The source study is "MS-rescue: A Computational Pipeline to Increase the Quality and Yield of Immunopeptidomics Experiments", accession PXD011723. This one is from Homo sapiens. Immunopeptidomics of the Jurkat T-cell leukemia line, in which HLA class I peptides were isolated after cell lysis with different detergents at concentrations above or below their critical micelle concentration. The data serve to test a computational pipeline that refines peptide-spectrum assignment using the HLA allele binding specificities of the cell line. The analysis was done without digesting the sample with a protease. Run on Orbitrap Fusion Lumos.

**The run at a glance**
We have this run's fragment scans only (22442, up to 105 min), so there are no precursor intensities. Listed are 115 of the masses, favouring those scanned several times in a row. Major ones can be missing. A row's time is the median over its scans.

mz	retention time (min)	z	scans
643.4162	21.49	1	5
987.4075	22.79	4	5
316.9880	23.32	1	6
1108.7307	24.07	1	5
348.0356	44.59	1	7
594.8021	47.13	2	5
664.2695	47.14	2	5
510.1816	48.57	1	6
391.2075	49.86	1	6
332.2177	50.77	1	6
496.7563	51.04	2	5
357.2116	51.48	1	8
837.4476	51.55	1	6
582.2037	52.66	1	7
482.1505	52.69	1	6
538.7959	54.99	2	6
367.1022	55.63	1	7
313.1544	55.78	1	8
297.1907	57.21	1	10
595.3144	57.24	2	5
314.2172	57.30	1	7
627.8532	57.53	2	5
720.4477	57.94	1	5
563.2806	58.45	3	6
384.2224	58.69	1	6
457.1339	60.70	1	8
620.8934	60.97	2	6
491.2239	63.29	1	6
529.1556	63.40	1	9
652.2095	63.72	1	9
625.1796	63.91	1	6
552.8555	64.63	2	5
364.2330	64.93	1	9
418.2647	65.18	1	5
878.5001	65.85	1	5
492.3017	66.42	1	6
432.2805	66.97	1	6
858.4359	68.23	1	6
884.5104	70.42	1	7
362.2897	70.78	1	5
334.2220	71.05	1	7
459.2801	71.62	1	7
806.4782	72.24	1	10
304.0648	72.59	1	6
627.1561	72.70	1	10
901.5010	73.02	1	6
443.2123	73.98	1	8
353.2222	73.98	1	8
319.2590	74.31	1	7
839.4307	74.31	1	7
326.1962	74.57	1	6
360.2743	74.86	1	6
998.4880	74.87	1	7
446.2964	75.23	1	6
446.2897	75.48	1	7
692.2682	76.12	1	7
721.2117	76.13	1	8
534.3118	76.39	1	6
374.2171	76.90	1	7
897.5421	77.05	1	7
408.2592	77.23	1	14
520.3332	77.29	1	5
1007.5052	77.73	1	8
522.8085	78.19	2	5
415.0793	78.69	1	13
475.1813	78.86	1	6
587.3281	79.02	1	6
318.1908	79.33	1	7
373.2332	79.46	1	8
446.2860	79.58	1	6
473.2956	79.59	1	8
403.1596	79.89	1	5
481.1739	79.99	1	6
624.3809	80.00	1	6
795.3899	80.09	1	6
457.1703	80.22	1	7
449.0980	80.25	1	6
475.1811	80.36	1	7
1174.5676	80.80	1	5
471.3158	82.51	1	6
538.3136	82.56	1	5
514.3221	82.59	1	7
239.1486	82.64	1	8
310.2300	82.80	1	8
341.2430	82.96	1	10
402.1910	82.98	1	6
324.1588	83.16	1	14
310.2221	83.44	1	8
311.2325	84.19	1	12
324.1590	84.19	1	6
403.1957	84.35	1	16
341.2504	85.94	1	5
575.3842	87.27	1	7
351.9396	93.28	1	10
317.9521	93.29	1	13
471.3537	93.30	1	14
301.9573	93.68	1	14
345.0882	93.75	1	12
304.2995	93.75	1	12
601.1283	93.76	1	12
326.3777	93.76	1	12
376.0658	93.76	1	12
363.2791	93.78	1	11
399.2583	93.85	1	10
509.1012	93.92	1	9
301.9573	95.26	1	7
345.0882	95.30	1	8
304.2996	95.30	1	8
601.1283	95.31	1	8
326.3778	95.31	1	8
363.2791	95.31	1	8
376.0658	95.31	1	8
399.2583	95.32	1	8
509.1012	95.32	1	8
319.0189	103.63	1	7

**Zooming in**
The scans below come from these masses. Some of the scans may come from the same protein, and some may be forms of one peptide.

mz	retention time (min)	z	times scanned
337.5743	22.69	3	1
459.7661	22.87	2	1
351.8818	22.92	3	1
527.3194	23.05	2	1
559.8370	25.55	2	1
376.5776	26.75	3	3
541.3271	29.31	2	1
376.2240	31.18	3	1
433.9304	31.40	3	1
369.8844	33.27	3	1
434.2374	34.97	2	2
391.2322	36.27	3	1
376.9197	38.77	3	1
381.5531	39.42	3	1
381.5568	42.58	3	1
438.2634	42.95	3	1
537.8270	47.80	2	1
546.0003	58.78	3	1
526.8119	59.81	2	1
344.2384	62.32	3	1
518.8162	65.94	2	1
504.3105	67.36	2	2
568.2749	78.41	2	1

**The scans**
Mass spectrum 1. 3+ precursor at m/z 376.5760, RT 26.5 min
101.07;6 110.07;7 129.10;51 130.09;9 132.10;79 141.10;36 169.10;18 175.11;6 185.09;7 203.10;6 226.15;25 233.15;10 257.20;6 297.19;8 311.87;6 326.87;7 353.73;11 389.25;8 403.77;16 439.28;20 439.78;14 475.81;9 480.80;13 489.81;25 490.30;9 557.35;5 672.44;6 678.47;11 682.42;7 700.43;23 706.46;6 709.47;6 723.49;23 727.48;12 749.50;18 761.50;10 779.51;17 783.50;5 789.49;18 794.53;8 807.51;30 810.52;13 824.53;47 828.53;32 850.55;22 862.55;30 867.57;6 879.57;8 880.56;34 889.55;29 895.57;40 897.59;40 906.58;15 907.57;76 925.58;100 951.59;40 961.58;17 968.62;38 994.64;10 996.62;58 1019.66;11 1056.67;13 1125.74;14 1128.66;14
Assignments: Imm-Q at 101.07, y1 at 132.10, a2 at 141.10, b2 at 169.10, y2 at 233.15, b3 at 297.19, b7-NH3++ at 389.25, b8-H2O++ at 439.28, b8-NH3++ at 439.78, b9-H2O++ at 489.81, b9-NH3++ at 490.30, internal PKKKIQ at 723.49, b7 at 794.53, a8 at 867.57, b8 at 895.57, a9 at 968.62, b9 at 996.62, y9 at 1056.67
Rank 1: APKKKIQTTL
Estimated probability: 0.99

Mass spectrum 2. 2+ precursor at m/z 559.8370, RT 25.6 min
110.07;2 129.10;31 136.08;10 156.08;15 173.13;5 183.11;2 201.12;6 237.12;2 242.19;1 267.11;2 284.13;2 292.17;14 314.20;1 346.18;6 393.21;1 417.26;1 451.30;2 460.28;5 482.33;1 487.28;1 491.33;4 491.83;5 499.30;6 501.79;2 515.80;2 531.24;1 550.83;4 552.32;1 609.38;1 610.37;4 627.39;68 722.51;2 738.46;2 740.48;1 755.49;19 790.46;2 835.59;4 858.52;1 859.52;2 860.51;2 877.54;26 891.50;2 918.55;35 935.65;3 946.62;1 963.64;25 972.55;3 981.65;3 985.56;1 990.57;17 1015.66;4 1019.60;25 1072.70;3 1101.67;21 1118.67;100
Assignments: y1-H2O at 129.10, Imm-Y at 136.08, a2 at 173.13, b2-H2O at 183.11, b2 at 201.12, y5++ at 314.20, b3-H2O at 346.18, internal TYK at 393.21, y3 at 417.26, y8-NH3++ at 501.79, prec-H2O++ at 550.83, y5-NH3 at 610.37, y5 at 627.39, y6-NH3 at 738.46, y6 at 755.49, b7 at 858.52, y7 at 918.55, y8 at 1019.60, prec at 1118.67
Rank 1: VTYKPLRNK
Estimated probability: 0.99

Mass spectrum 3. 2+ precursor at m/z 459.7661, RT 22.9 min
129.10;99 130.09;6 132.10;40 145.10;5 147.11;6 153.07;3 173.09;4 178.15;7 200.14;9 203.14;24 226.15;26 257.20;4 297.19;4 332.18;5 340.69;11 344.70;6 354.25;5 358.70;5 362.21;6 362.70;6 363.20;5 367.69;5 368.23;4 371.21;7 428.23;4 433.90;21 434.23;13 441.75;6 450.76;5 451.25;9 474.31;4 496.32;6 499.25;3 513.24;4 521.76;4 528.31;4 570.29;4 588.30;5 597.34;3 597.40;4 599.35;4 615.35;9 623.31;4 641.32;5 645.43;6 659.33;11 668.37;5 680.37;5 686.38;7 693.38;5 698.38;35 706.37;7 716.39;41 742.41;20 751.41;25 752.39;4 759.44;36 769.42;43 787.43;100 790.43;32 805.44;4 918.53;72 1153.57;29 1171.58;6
Assignments: y1 at 132.10, internal TA-CO at 145.10, internal TA at 173.09, y2 at 203.14, b2 at 226.15, b3 at 354.25, b7++ at 358.70, prec-H2O++ at 450.76, prec-NH3++ at 451.25, b5 at 528.31, internal PKSSST at 588.30, b6-H2O at 597.34, b6 at 615.35, y7 at 693.38, b7-H2O at 698.38, b7 at 716.39, a8 at 759.44, b8-H2O at 769.42, b8 at 787.43, y8 at 790.43, prec at 918.53
Rank 1: KPKSSSTAL
Estimated probability: 0.99

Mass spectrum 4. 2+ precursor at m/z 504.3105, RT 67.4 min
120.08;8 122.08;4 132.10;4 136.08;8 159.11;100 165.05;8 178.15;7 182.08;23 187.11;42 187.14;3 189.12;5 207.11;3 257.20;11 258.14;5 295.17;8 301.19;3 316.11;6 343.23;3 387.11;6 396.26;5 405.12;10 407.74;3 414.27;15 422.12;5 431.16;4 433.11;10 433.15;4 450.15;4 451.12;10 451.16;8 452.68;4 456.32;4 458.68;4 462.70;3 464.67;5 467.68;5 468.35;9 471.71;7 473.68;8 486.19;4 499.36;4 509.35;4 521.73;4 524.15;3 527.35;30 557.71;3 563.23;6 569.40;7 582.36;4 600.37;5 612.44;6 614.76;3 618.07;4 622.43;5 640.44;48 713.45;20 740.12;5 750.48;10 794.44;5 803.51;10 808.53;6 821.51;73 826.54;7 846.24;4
Assignments: Imm-Y at 136.08, a2 at 159.11, y1 at 182.08, b2 at 187.11, b3 at 258.14, y2 at 295.17, internal ATK at 301.19, internal TKL at 343.23, internal ATKL at 414.27, internal TKLL at 456.32, internal KLLL at 468.35, b6-H2O at 582.36, b6 at 600.37, b7 at 713.45, y6 at 750.48, y7-H2O at 803.51, b8-H2O at 808.53, y7 at 821.51, b8 at 826.54
Rank 1: SVATKLLLY
Estimated probability: 0.99

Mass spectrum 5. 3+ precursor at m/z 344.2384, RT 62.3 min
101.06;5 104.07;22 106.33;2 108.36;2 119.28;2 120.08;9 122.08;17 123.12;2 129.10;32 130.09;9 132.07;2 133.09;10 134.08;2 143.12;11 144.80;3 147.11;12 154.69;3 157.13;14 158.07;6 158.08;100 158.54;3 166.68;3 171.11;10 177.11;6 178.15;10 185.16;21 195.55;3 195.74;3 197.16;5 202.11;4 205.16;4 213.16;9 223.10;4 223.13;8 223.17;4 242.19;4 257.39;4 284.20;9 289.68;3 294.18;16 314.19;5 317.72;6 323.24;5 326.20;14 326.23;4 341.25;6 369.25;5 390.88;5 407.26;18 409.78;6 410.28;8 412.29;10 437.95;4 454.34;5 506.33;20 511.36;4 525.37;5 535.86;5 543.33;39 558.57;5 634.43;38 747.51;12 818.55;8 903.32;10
Assignments: Imm-F at 120.08, y1-H2O at 129.10, y1-NH3 at 130.09, y1 at 147.11, a2 at 185.16, b2 at 213.16, b3 at 284.20, y2 at 294.18, y5++ at 317.72, internal LKV at 341.25, y3 at 407.26, y7++ at 409.78, internal VALK at 412.29, internal LKVL at 454.34, y4 at 506.33, b5 at 525.37, y5 at 634.43, y6 at 747.51, y7 at 818.55
Rank 1: IVALKVLFK
Estimated probability: 0.99

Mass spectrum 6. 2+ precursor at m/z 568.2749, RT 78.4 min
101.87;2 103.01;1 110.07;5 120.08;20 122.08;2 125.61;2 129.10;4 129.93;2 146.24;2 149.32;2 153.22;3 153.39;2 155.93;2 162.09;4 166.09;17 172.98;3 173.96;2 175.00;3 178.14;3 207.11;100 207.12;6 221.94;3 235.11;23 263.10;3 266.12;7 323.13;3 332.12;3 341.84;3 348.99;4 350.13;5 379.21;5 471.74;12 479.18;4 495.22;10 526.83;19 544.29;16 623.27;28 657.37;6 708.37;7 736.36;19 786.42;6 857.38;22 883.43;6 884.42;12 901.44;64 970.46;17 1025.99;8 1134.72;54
Assignments: Imm-H at 110.07, Imm-F at 120.08, y1 at 166.09, a2 at 207.11, b2 at 235.11, internal FD at 263.10, internal HQ at 266.12, b3-H2O at 332.12, b3 at 350.13, internal IHQ at 379.21, b4 at 479.18, internal DEIH at 495.22, y4 at 544.29, y5 at 657.37, y6 at 786.42, b7 at 857.38, y7-H2O at 883.43, y7-NH3 at 884.42, y7 at 901.44, b8 at 970.46
Rank 1: SFDEIHQLF
Estimated probability: 0.99

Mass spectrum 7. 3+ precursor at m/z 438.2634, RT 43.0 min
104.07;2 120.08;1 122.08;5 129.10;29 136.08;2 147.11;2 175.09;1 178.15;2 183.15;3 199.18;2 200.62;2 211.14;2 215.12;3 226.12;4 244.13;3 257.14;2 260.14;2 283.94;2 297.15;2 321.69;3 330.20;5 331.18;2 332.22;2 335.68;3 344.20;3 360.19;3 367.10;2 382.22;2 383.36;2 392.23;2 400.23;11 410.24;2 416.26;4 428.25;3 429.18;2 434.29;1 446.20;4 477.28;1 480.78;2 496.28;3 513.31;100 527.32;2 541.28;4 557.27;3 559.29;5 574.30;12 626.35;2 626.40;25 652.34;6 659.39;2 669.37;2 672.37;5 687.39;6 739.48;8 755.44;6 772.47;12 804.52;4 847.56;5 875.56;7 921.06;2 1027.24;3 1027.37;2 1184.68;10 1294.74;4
Assignments: internal LP-CO at 183.15, internal LP at 211.14, internal PQ at 226.12, internal DK at 244.13, b2 at 260.14, b3 at 331.18, b6-NH3++ at 335.68, b6++ at 344.20, internal PQR at 382.22, b7-NH3++ at 392.23, y3 at 416.26, internal ADKI at 428.25, b4-NH3 at 429.18, y7++ at 434.29, b4 at 446.20, y4-NH3 at 496.28, y4 at 513.31, y9++ at 527.32, b5-NH3 at 557.27, b5 at 574.30, y5 at 626.40, a6 at 659.39, b6-H2O at 669.37, b6 at 687.39, y6 at 739.48, y10 at 1184.68
Rank 1: KMADKILPQRI
Estimated probability: 0.99

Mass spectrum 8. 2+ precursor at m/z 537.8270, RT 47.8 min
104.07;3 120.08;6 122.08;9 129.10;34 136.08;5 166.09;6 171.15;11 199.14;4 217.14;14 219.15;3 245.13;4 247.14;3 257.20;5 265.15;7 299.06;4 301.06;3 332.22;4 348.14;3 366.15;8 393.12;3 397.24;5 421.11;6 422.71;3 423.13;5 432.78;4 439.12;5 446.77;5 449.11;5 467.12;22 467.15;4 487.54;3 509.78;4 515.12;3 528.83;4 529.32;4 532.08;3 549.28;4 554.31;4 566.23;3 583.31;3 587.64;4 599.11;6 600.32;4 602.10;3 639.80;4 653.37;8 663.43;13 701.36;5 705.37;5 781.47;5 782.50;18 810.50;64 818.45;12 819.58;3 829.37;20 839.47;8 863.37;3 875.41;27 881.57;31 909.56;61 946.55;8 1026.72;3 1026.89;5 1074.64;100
Assignments: Imm-F at 120.08, y1 at 166.09, y2-H2O at 247.14, b2 at 257.20, y2 at 265.15, b6++ at 332.22, b7-NH3++ at 397.24, b8-NH3++ at 446.77, prec-NH3++ at 529.32, y4 at 549.28, b6 at 663.43, y6 at 705.37, a7 at 782.50, b7 at 810.50, y7 at 818.45, a8 at 881.57, b8 at 909.56, y8 at 946.55, prec at 1074.64
Rank 1: KKIGVHFVF
Estimated probability: 0.99

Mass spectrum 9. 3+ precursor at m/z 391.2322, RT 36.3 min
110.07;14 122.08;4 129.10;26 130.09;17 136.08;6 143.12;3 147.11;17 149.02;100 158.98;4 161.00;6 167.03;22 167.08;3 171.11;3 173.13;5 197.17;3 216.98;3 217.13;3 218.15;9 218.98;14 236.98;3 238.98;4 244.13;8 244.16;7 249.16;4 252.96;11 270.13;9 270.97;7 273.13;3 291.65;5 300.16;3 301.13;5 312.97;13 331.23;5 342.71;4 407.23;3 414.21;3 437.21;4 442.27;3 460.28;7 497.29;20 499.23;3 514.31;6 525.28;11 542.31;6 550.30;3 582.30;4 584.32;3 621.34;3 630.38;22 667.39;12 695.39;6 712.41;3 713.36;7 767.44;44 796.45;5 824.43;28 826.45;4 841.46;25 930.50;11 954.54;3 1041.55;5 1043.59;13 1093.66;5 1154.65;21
Assignments: Imm-H at 110.07, y1-H2O at 129.10, y1-NH3 at 130.09, Imm-Y at 136.08, internal GL-CO at 143.12, y1 at 147.11, internal GL at 171.11, y2 at 218.15, internal YH-CO at 273.13, b5-NH3++ at 291.65, internal GLE at 300.16, internal YH at 301.13, y3 at 331.23, internal LYH at 414.21, internal HGLE at 437.21, y4-H2O at 442.27, y4 at 460.28, a4 at 514.31, b4-NH3 at 525.28, b4 at 542.31, b5-NH3 at 582.30, y6 at 630.38, b6-NH3 at 695.39, b6 at 712.41, y7 at 767.44, b7-NH3 at 824.43, b7 at 841.46, y8 at 930.50, b8 at 954.54, y9 at 1043.59
Rank 1: KLYHGLELAK
Estimated probability: 0.99

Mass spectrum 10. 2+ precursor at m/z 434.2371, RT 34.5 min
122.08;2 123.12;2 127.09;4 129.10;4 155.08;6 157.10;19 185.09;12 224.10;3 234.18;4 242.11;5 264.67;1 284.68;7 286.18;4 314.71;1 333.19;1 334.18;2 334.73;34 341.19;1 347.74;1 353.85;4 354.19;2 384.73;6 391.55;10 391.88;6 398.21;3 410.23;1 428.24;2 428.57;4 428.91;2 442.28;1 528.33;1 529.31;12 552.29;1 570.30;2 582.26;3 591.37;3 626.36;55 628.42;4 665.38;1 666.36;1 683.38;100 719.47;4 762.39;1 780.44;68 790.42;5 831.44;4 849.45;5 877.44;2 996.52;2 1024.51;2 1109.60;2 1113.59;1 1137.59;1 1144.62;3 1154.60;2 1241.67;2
Assignments: internal PG-CO at 127.09, internal PG at 155.08, a2 at 157.10, b2 at 185.09, b3-H2O at 224.10, b3 at 242.11, y3 at 286.18, y7-H2O++ at 333.19, internal PSR at 341.19, internal GPSR at 398.21, y4 at 442.28, y5 at 529.31, y6 at 626.36, y7-H2O at 665.38, y7-NH3 at 666.36, y7 at 683.38, y8 at 780.44
Rank 1: SPGPSRPGL
Estimated probability: 0.99

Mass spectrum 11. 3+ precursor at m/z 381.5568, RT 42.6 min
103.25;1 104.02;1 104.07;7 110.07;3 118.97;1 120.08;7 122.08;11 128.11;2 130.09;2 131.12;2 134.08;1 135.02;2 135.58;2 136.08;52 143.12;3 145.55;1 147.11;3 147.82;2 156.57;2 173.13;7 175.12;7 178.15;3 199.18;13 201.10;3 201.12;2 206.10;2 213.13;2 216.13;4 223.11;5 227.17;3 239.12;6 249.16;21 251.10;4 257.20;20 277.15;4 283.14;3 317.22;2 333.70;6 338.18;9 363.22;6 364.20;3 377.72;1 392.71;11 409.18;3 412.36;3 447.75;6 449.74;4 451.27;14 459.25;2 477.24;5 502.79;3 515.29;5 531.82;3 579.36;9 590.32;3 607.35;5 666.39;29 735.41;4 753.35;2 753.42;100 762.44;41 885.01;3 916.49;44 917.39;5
Assignments: Imm-Y at 136.08, y1 at 175.12, a2 at 199.18, internal SK at 216.13, internal YS-CO at 223.11, b2 at 227.17, internal LY-CO at 249.16, internal YS at 251.10, internal LY at 277.15, y5++ at 333.70, y2 at 338.18, y7-H2O++ at 449.74, y3 at 451.27, y8++ at 515.29, y4 at 579.36, y5 at 666.39, y6-H2O at 735.41, y6 at 753.42, y7 at 916.49
Rank 1: ILYSSKLYR
Estimated probability: 0.99

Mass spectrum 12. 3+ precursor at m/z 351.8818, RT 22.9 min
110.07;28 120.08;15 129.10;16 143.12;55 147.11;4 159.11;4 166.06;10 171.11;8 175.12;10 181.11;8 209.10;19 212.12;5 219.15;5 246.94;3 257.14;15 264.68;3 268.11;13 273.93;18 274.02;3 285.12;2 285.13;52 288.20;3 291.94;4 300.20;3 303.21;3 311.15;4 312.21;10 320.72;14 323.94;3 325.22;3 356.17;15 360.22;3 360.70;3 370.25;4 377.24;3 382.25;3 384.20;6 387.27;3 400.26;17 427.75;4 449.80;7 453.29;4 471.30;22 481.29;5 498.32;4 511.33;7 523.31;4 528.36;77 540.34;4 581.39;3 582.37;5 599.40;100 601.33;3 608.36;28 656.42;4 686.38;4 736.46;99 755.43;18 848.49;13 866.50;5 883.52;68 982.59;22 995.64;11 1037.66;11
Assignments: Imm-H at 110.07, Imm-F at 120.08, y1-H2O at 129.10, a2 at 143.12, y1 at 147.11, b2 at 171.11, internal HA-CO at 181.11, internal HA at 209.10, internal FH-CO at 257.14, y4++ at 264.68, internal FH at 285.13, y5++ at 300.20, y2 at 303.21, internal FHA at 356.17, y6-NH3++ at 360.22, internal PKR at 382.25, internal VFH at 384.20, internal APKR at 453.29, y4-NH3 at 511.33, y4 at 528.36, y5-NH3 at 582.37, y5 at 599.40, y6 at 736.46, y7-NH3 at 866.50, y7 at 883.52, y8 at 982.59
Rank 1: AVFHAPKRK
Estimated probability: 0.99

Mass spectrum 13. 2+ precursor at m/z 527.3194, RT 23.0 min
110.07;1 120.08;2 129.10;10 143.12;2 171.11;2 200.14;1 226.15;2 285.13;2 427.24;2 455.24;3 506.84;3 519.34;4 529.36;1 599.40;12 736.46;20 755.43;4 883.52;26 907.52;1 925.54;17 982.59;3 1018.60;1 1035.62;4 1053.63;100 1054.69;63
The same neutral mass as scan 12, at another charge and at about the same time. Recurring here: that scan's b2, y5, y6, y7 and y8.
Assignments: Imm-H at 110.07, Imm-F at 120.08, y1-H2O at 129.10, a2 at 143.12, b2 at 171.11, a4 at 427.24, b4 at 455.24, y5 at 599.40, y6 at 736.46, y7 at 883.52, b8 at 907.52, y8 at 982.59, prec at 1053.63
Rank 1: AVFHAPKRK
Estimated probability: 0.99

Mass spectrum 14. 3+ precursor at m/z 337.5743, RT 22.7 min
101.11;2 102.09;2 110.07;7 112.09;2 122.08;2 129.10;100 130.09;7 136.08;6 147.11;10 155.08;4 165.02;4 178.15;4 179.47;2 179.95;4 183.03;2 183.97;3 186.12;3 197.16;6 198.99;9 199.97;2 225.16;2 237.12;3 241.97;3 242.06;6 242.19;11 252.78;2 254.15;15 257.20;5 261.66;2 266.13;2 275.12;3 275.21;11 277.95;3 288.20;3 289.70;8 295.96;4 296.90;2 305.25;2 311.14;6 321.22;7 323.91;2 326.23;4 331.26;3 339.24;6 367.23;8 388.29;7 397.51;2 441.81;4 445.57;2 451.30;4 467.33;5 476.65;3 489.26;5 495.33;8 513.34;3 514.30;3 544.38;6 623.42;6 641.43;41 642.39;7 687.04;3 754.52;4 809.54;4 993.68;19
Assignments: a1 at 101.11, y1-H2O at 129.10, y1-NH3 at 130.09, y1 at 147.11, b2-NH3 at 225.16, b2 at 242.19, internal PGV at 254.15, y2-H2O at 257.20, y2 at 275.21, y6++ at 321.22, internal LKP at 339.24, internal PGVI at 367.23, y3 at 388.29, y8++ at 441.81, b4 at 467.33, internal PGVIK at 495.33, y5 at 544.38, b6 at 623.42, y6 at 641.43
Rank 1: KLKPGVIKK
Estimated probability: 0.99

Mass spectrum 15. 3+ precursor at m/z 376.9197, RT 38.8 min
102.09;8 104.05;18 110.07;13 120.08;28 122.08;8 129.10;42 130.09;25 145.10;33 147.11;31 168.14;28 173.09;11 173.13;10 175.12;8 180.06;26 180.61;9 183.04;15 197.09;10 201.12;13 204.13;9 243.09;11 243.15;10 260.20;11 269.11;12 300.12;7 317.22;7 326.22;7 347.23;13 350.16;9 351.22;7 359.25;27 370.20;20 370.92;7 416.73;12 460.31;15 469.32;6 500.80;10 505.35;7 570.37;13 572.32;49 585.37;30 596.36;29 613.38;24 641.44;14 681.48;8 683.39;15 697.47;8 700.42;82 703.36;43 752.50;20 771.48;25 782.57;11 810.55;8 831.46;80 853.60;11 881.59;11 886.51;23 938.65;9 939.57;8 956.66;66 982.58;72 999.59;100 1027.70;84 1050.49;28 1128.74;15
Assignments: y1-H2O at 129.10, y1-NH3 at 130.09, a2 at 145.10, y1 at 147.11, b2 at 173.09, y2 at 260.20, b6-H2O++ at 326.22, y3 at 347.23, prec-H2O+++ at 370.92, y4 at 460.31, internal ALRK at 469.32, y9-H2O++ at 505.35, b5 at 570.37, y8-H2O at 938.65, y8 at 956.66, y9 at 1027.70, prec at 1128.74
Rank 1: TALRKVLSLK
Estimated probability: 0.99

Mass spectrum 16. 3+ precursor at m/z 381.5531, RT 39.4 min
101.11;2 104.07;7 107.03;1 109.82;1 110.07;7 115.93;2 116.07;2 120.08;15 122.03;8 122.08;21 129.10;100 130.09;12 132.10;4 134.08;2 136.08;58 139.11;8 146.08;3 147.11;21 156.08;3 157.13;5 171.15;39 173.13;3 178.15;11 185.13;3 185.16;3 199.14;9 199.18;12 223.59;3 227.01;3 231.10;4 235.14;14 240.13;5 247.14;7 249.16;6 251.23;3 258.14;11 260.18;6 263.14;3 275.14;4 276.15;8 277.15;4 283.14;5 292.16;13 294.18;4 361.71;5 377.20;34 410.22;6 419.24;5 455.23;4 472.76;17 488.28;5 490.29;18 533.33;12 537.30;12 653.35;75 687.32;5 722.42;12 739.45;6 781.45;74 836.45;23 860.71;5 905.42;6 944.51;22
Assignments: Imm-K at 101.11, y1-H2O at 129.10, y1-NH3 at 130.09, Imm-Y at 136.08, y1 at 147.11, a2 at 171.15, b2 at 199.14, internal TE at 231.10, internal VY-CO at 235.14, internal YL-CO at 249.16, y2-H2O at 258.14, internal VY at 263.14, y2 at 276.15, internal YL at 277.15, internal YK at 292.16, y3 at 377.20, internal YKY at 455.23, y7++ at 472.76, y4 at 490.29, y5 at 653.35, y6 at 781.45, y7 at 944.51
Rank 1: VVYKYLTEK
Estimated probability: 0.99

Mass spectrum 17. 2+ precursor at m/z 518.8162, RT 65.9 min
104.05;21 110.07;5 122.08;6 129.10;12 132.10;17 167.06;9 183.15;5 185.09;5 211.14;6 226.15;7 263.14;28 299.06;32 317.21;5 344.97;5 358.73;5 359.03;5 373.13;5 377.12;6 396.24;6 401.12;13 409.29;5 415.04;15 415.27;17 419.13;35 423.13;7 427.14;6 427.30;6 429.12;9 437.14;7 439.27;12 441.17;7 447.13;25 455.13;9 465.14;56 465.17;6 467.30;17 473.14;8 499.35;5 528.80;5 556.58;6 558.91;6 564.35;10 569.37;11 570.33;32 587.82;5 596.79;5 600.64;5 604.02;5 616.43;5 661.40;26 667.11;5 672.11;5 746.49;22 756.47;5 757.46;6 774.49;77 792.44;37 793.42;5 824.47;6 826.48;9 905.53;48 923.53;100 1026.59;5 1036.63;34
Assignments: Imm-M at 104.05, y1 at 132.10, a2 at 183.15, b2 at 211.14, internal PK at 226.15, y2 at 263.14, b4 at 467.30, b5 at 564.35, y5 at 570.33, b6 at 661.40, a7 at 746.49, b7-H2O at 756.47, b7-NH3 at 757.46, b7 at 774.49, y7 at 826.48, b8 at 905.53, y8 at 923.53
Rank 1: LPKQPPLML
Estimated probability: 0.99

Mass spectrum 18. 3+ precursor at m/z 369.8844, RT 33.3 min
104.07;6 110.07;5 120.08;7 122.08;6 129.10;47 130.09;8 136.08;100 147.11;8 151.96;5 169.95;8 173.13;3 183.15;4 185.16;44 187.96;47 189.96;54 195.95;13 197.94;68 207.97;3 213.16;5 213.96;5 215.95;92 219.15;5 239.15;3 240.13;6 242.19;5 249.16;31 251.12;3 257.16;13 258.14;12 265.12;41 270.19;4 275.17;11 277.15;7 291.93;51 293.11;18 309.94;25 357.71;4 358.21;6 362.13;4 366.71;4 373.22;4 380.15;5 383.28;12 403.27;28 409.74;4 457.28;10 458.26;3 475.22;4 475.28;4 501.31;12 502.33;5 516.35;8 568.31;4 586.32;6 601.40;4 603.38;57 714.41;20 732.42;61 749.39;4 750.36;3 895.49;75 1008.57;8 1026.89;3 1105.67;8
Assignments: y1-H2O at 129.10, y1-NH3 at 130.09, Imm-Y at 136.08, y1 at 147.11, a2 at 185.16, b2 at 213.16, internal IK at 242.19, internal IY-CO at 249.16, y2-H2O at 257.16, y2-NH3 at 258.14, internal YE-CO at 265.12, y2 at 275.17, internal IY at 277.15, internal YE at 293.11, y6-H2O++ at 357.71, b3-H2O at 358.21, internal YES-H2O at 362.13, y6++ at 366.71, internal YES at 380.15, y3 at 403.27, internal SIKQ at 457.28, internal ESIK at 458.26, y4 at 516.35, y5 at 603.38, y6-H2O at 714.41, y6 at 732.42, y7 at 895.49, y8 at 1008.57
Rank 1: VIYESIKQK
Estimated probability: 0.99

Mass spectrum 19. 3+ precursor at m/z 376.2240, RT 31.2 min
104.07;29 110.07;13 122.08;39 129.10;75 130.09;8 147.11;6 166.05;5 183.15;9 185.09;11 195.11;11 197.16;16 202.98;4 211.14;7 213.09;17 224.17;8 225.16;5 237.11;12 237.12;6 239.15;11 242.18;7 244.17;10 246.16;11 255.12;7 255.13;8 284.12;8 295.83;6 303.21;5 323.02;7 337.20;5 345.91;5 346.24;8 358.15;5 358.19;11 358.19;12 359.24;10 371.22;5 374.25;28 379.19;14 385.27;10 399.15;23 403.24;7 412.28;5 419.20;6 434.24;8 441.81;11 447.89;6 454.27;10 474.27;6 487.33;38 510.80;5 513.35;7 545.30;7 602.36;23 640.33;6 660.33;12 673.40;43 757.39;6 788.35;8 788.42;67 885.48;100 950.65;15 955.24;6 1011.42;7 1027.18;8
Assignments: y1-H2O at 129.10, y1-NH3 at 130.09, y1 at 147.11, internal LP-CO at 183.15, internal PD-CO at 185.09, internal LP at 211.14, internal PD at 213.09, b2-H2O at 224.17, b2-NH3 at 225.16, b2 at 242.18, y4++ at 244.17, internal PDA at 284.12, y8+++ at 295.83, y2 at 303.21, y6++ at 337.20, y3 at 374.25, internal PDAD at 399.15, y8-H2O++ at 434.24, b4 at 454.27, y4 at 487.33, y5 at 602.36, b6 at 640.33, y6 at 673.40, y7 at 788.42, y8 at 885.48
Rank 1: KLPDADLARK
Estimated probability: 0.99

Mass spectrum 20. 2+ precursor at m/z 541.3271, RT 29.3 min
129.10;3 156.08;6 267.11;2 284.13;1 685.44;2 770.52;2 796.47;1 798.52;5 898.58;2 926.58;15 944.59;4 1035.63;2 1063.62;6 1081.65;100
Assignments: y1 at 156.08, y2-NH3 at 267.11, y2 at 284.13, b6 at 685.44, a7 at 770.52, b7 at 798.52, a8 at 898.58, b8 at 926.58, prec at 1081.65
Rank 1: SVKRTLLQH
Estimated probability: 0.35
Lower-ranked matches: RLSSKLIQH 0.25; IRSSKLIQH 0.20; something else 0.20

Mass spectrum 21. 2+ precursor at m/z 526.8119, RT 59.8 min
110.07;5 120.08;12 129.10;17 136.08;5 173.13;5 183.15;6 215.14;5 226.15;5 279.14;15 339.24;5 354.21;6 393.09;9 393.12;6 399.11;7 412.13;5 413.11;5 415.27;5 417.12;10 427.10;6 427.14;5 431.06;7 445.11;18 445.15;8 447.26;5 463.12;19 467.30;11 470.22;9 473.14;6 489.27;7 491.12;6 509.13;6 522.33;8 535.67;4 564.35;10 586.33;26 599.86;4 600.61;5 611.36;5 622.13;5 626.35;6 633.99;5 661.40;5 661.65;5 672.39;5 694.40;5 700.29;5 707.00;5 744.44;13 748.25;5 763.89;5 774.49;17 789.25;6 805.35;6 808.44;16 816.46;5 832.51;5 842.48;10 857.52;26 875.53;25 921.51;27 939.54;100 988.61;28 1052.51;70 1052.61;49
Against scan 17, the neutral mass is about 15.99 Da heavier. Shared peaks include that scan's b4, b5, b6 and b7. Moved by the same mass: that scan's y2 to 279.14, y5 to 586.33, y7 to 842.48, y8 to 939.54.
Assignments: a2 at 183.15, y2-CH4SO at 215.14, y2 at 279.14, b3 at 339.24, internal PKQ at 354.21, b4 at 467.30, y4 at 489.27, y5-CH4SO at 522.33, b5 at 564.35, y5 at 586.33, b6 at 661.40, b7 at 774.49, y7 at 842.48, b8-CH4SO at 857.52, y8-CH4SO at 875.53, y8 at 939.54, prec at 1052.61
Rank 1: LPKQPPLM(ox)L
Estimated probability: 0.99

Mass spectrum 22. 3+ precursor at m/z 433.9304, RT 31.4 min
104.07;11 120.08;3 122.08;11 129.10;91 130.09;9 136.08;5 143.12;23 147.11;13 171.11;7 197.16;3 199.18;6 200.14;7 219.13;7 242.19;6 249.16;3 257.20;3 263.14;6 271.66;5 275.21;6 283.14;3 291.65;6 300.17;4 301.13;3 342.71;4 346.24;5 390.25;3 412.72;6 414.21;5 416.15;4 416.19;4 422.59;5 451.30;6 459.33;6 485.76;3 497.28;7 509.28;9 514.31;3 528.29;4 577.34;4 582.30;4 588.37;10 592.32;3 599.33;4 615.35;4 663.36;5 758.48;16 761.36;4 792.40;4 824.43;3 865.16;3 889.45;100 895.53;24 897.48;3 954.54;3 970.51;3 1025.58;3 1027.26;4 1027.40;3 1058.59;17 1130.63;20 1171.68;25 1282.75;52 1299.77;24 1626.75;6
Relative to scan 9, the neutral mass is about 128.09 Da heavier. The peaks in common include scan 9's b8 and y1. Moved by the same mass: that scan's y2 to 346.24 (y3 here), y3 to 459.33 (y4 here), y4 to 588.37 (y5 here), y6 to 758.48 (y7 here), y7 to 895.53 (y8 here).
Assignments: y1-H2O at 129.10, y1-NH3 at 130.09, Imm-Y at 136.08, y1 at 147.11, b2 at 242.19, y2-H2O at 257.20, b4-NH3++ at 263.14, b4++ at 271.66, y2 at 275.21, b5-NH3++ at 291.65, b5++ at 300.17, y3 at 346.24, b7-NH3++ at 412.72, internal LYH at 414.21, y4 at 459.33, b10++ at 577.34, b5-NH3 at 582.30, y5 at 588.37, b5 at 599.33, y7 at 758.48, b7-NH3 at 824.43, y8 at 895.53, b8 at 954.54, b9 at 1025.58, y9 at 1058.59, y10 at 1171.68, prec at 1299.77
Rank 1: KLYHGLELAKK
Estimated probability: 0.99

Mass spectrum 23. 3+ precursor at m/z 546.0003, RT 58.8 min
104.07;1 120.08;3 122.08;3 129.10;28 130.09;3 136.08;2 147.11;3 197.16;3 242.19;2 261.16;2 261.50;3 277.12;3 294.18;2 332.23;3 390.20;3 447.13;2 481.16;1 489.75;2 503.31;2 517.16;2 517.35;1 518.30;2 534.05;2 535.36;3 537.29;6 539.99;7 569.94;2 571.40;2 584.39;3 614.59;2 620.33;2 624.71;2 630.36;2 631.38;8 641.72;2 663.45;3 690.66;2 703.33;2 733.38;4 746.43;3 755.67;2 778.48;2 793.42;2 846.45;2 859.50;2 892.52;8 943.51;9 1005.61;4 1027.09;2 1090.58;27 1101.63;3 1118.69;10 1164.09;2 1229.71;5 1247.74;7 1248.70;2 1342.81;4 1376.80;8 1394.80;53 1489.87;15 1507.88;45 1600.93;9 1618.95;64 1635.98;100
Assignments: Imm-F at 120.08, y1-H2O at 129.10, y1-NH3 at 130.09, y1 at 147.11, b2 at 242.19, y2 at 294.18, y5++ at 332.23, internal LFE at 390.20, y8++ at 503.31, y4-H2O at 517.35, b4 at 518.30, y4 at 535.36, prec-H2O+++ at 539.99, b5 at 631.38, y5 at 663.45, y6 at 778.48, y7 at 892.52, y8 at 1005.61, b9 at 1101.63, y9 at 1118.69, b10 at 1229.71, y10 at 1247.74, b11 at 1342.81, y11-H2O at 1376.80, y11 at 1394.80, b12 at 1489.87, y12 at 1507.88, prec at 1635.98
Rank 1: KLFEILNDKKLFK
Estimated probability: 0.99
Likely co-fragmented peptide: FPLTEDQKL/2 at m/z 545.79, with b6 at 703.33, y6 at 733.38, y7 at 846.45, y8 at 943.51

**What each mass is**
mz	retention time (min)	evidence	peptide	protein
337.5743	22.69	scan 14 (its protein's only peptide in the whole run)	KLKPGVIKK	LMO7 (rests on one peptide)
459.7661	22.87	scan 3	KPKSSSTAL	AHCTF1
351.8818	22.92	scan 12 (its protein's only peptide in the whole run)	AVFHAPKRK	TSEN2 (rests on one peptide)
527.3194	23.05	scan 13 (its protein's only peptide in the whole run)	AVFHAPKRK	TSEN2 (rests on one peptide)
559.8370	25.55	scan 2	VTYKPLRNK	CIAO3
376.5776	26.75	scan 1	APKKKIQTTL	MCM10
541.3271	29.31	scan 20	SVKRTLLQH (only a guess)	-
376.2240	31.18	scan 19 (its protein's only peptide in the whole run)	KLPDADLARK	NCOA7 (rests on one peptide)
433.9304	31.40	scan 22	KLYHGLELAKK	CDC45
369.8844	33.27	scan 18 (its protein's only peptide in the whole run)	VIYESIKQK	SLC25A36 (rests on one peptide)
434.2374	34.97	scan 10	SPGPSRPGL	ARHGEF1
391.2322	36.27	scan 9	KLYHGLELAK	CDC45
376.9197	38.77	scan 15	TALRKVLSLK	ARHGEF1
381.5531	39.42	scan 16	VVYKYLTEK	TMEM41B
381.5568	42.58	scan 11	ILYSSKLYR	KCTD20
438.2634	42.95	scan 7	KMADKILPQRI	SMARCD1 (or a close relative)
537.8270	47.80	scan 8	KKIGVHFVF	CIAO3
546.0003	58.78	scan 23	KLFEILNDKKLFK	DDX59
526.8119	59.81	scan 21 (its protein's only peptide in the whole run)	LPKQPPLM(ox)L	RANBP10 (rests on one peptide)
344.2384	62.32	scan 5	IVALKVLFK	AURKB (or a close relative)
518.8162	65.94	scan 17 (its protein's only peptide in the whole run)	LPKQPPLML	RANBP10 (rests on one peptide)
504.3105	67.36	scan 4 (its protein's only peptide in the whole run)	SVATKLLLY	ANKRD26 (rests on one peptide)
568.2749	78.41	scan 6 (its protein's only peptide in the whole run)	SFDEIHQLF	B4GALT6 (rests on one peptide)

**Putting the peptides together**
- Scans 2 and 8: 2 peptides of Cytosolic iron-sulfur assembly component 3 (CIAO3, Q9H6Q4). These scans cover residues 144-152 and 339-347 of its 476 residues.
- Scans 9 and 22: 2 peptides of Cell division control protein 45 homolog (CDC45, O75419). These scans cover residues 411-421 of its 566 residues.
- Scans 10 and 15: 2 peptides of Rho guanine nucleotide exchange factor 1 (ARHGEF1, Q92888). These scans cover residues 10-18 and 826-835 of its 912 residues.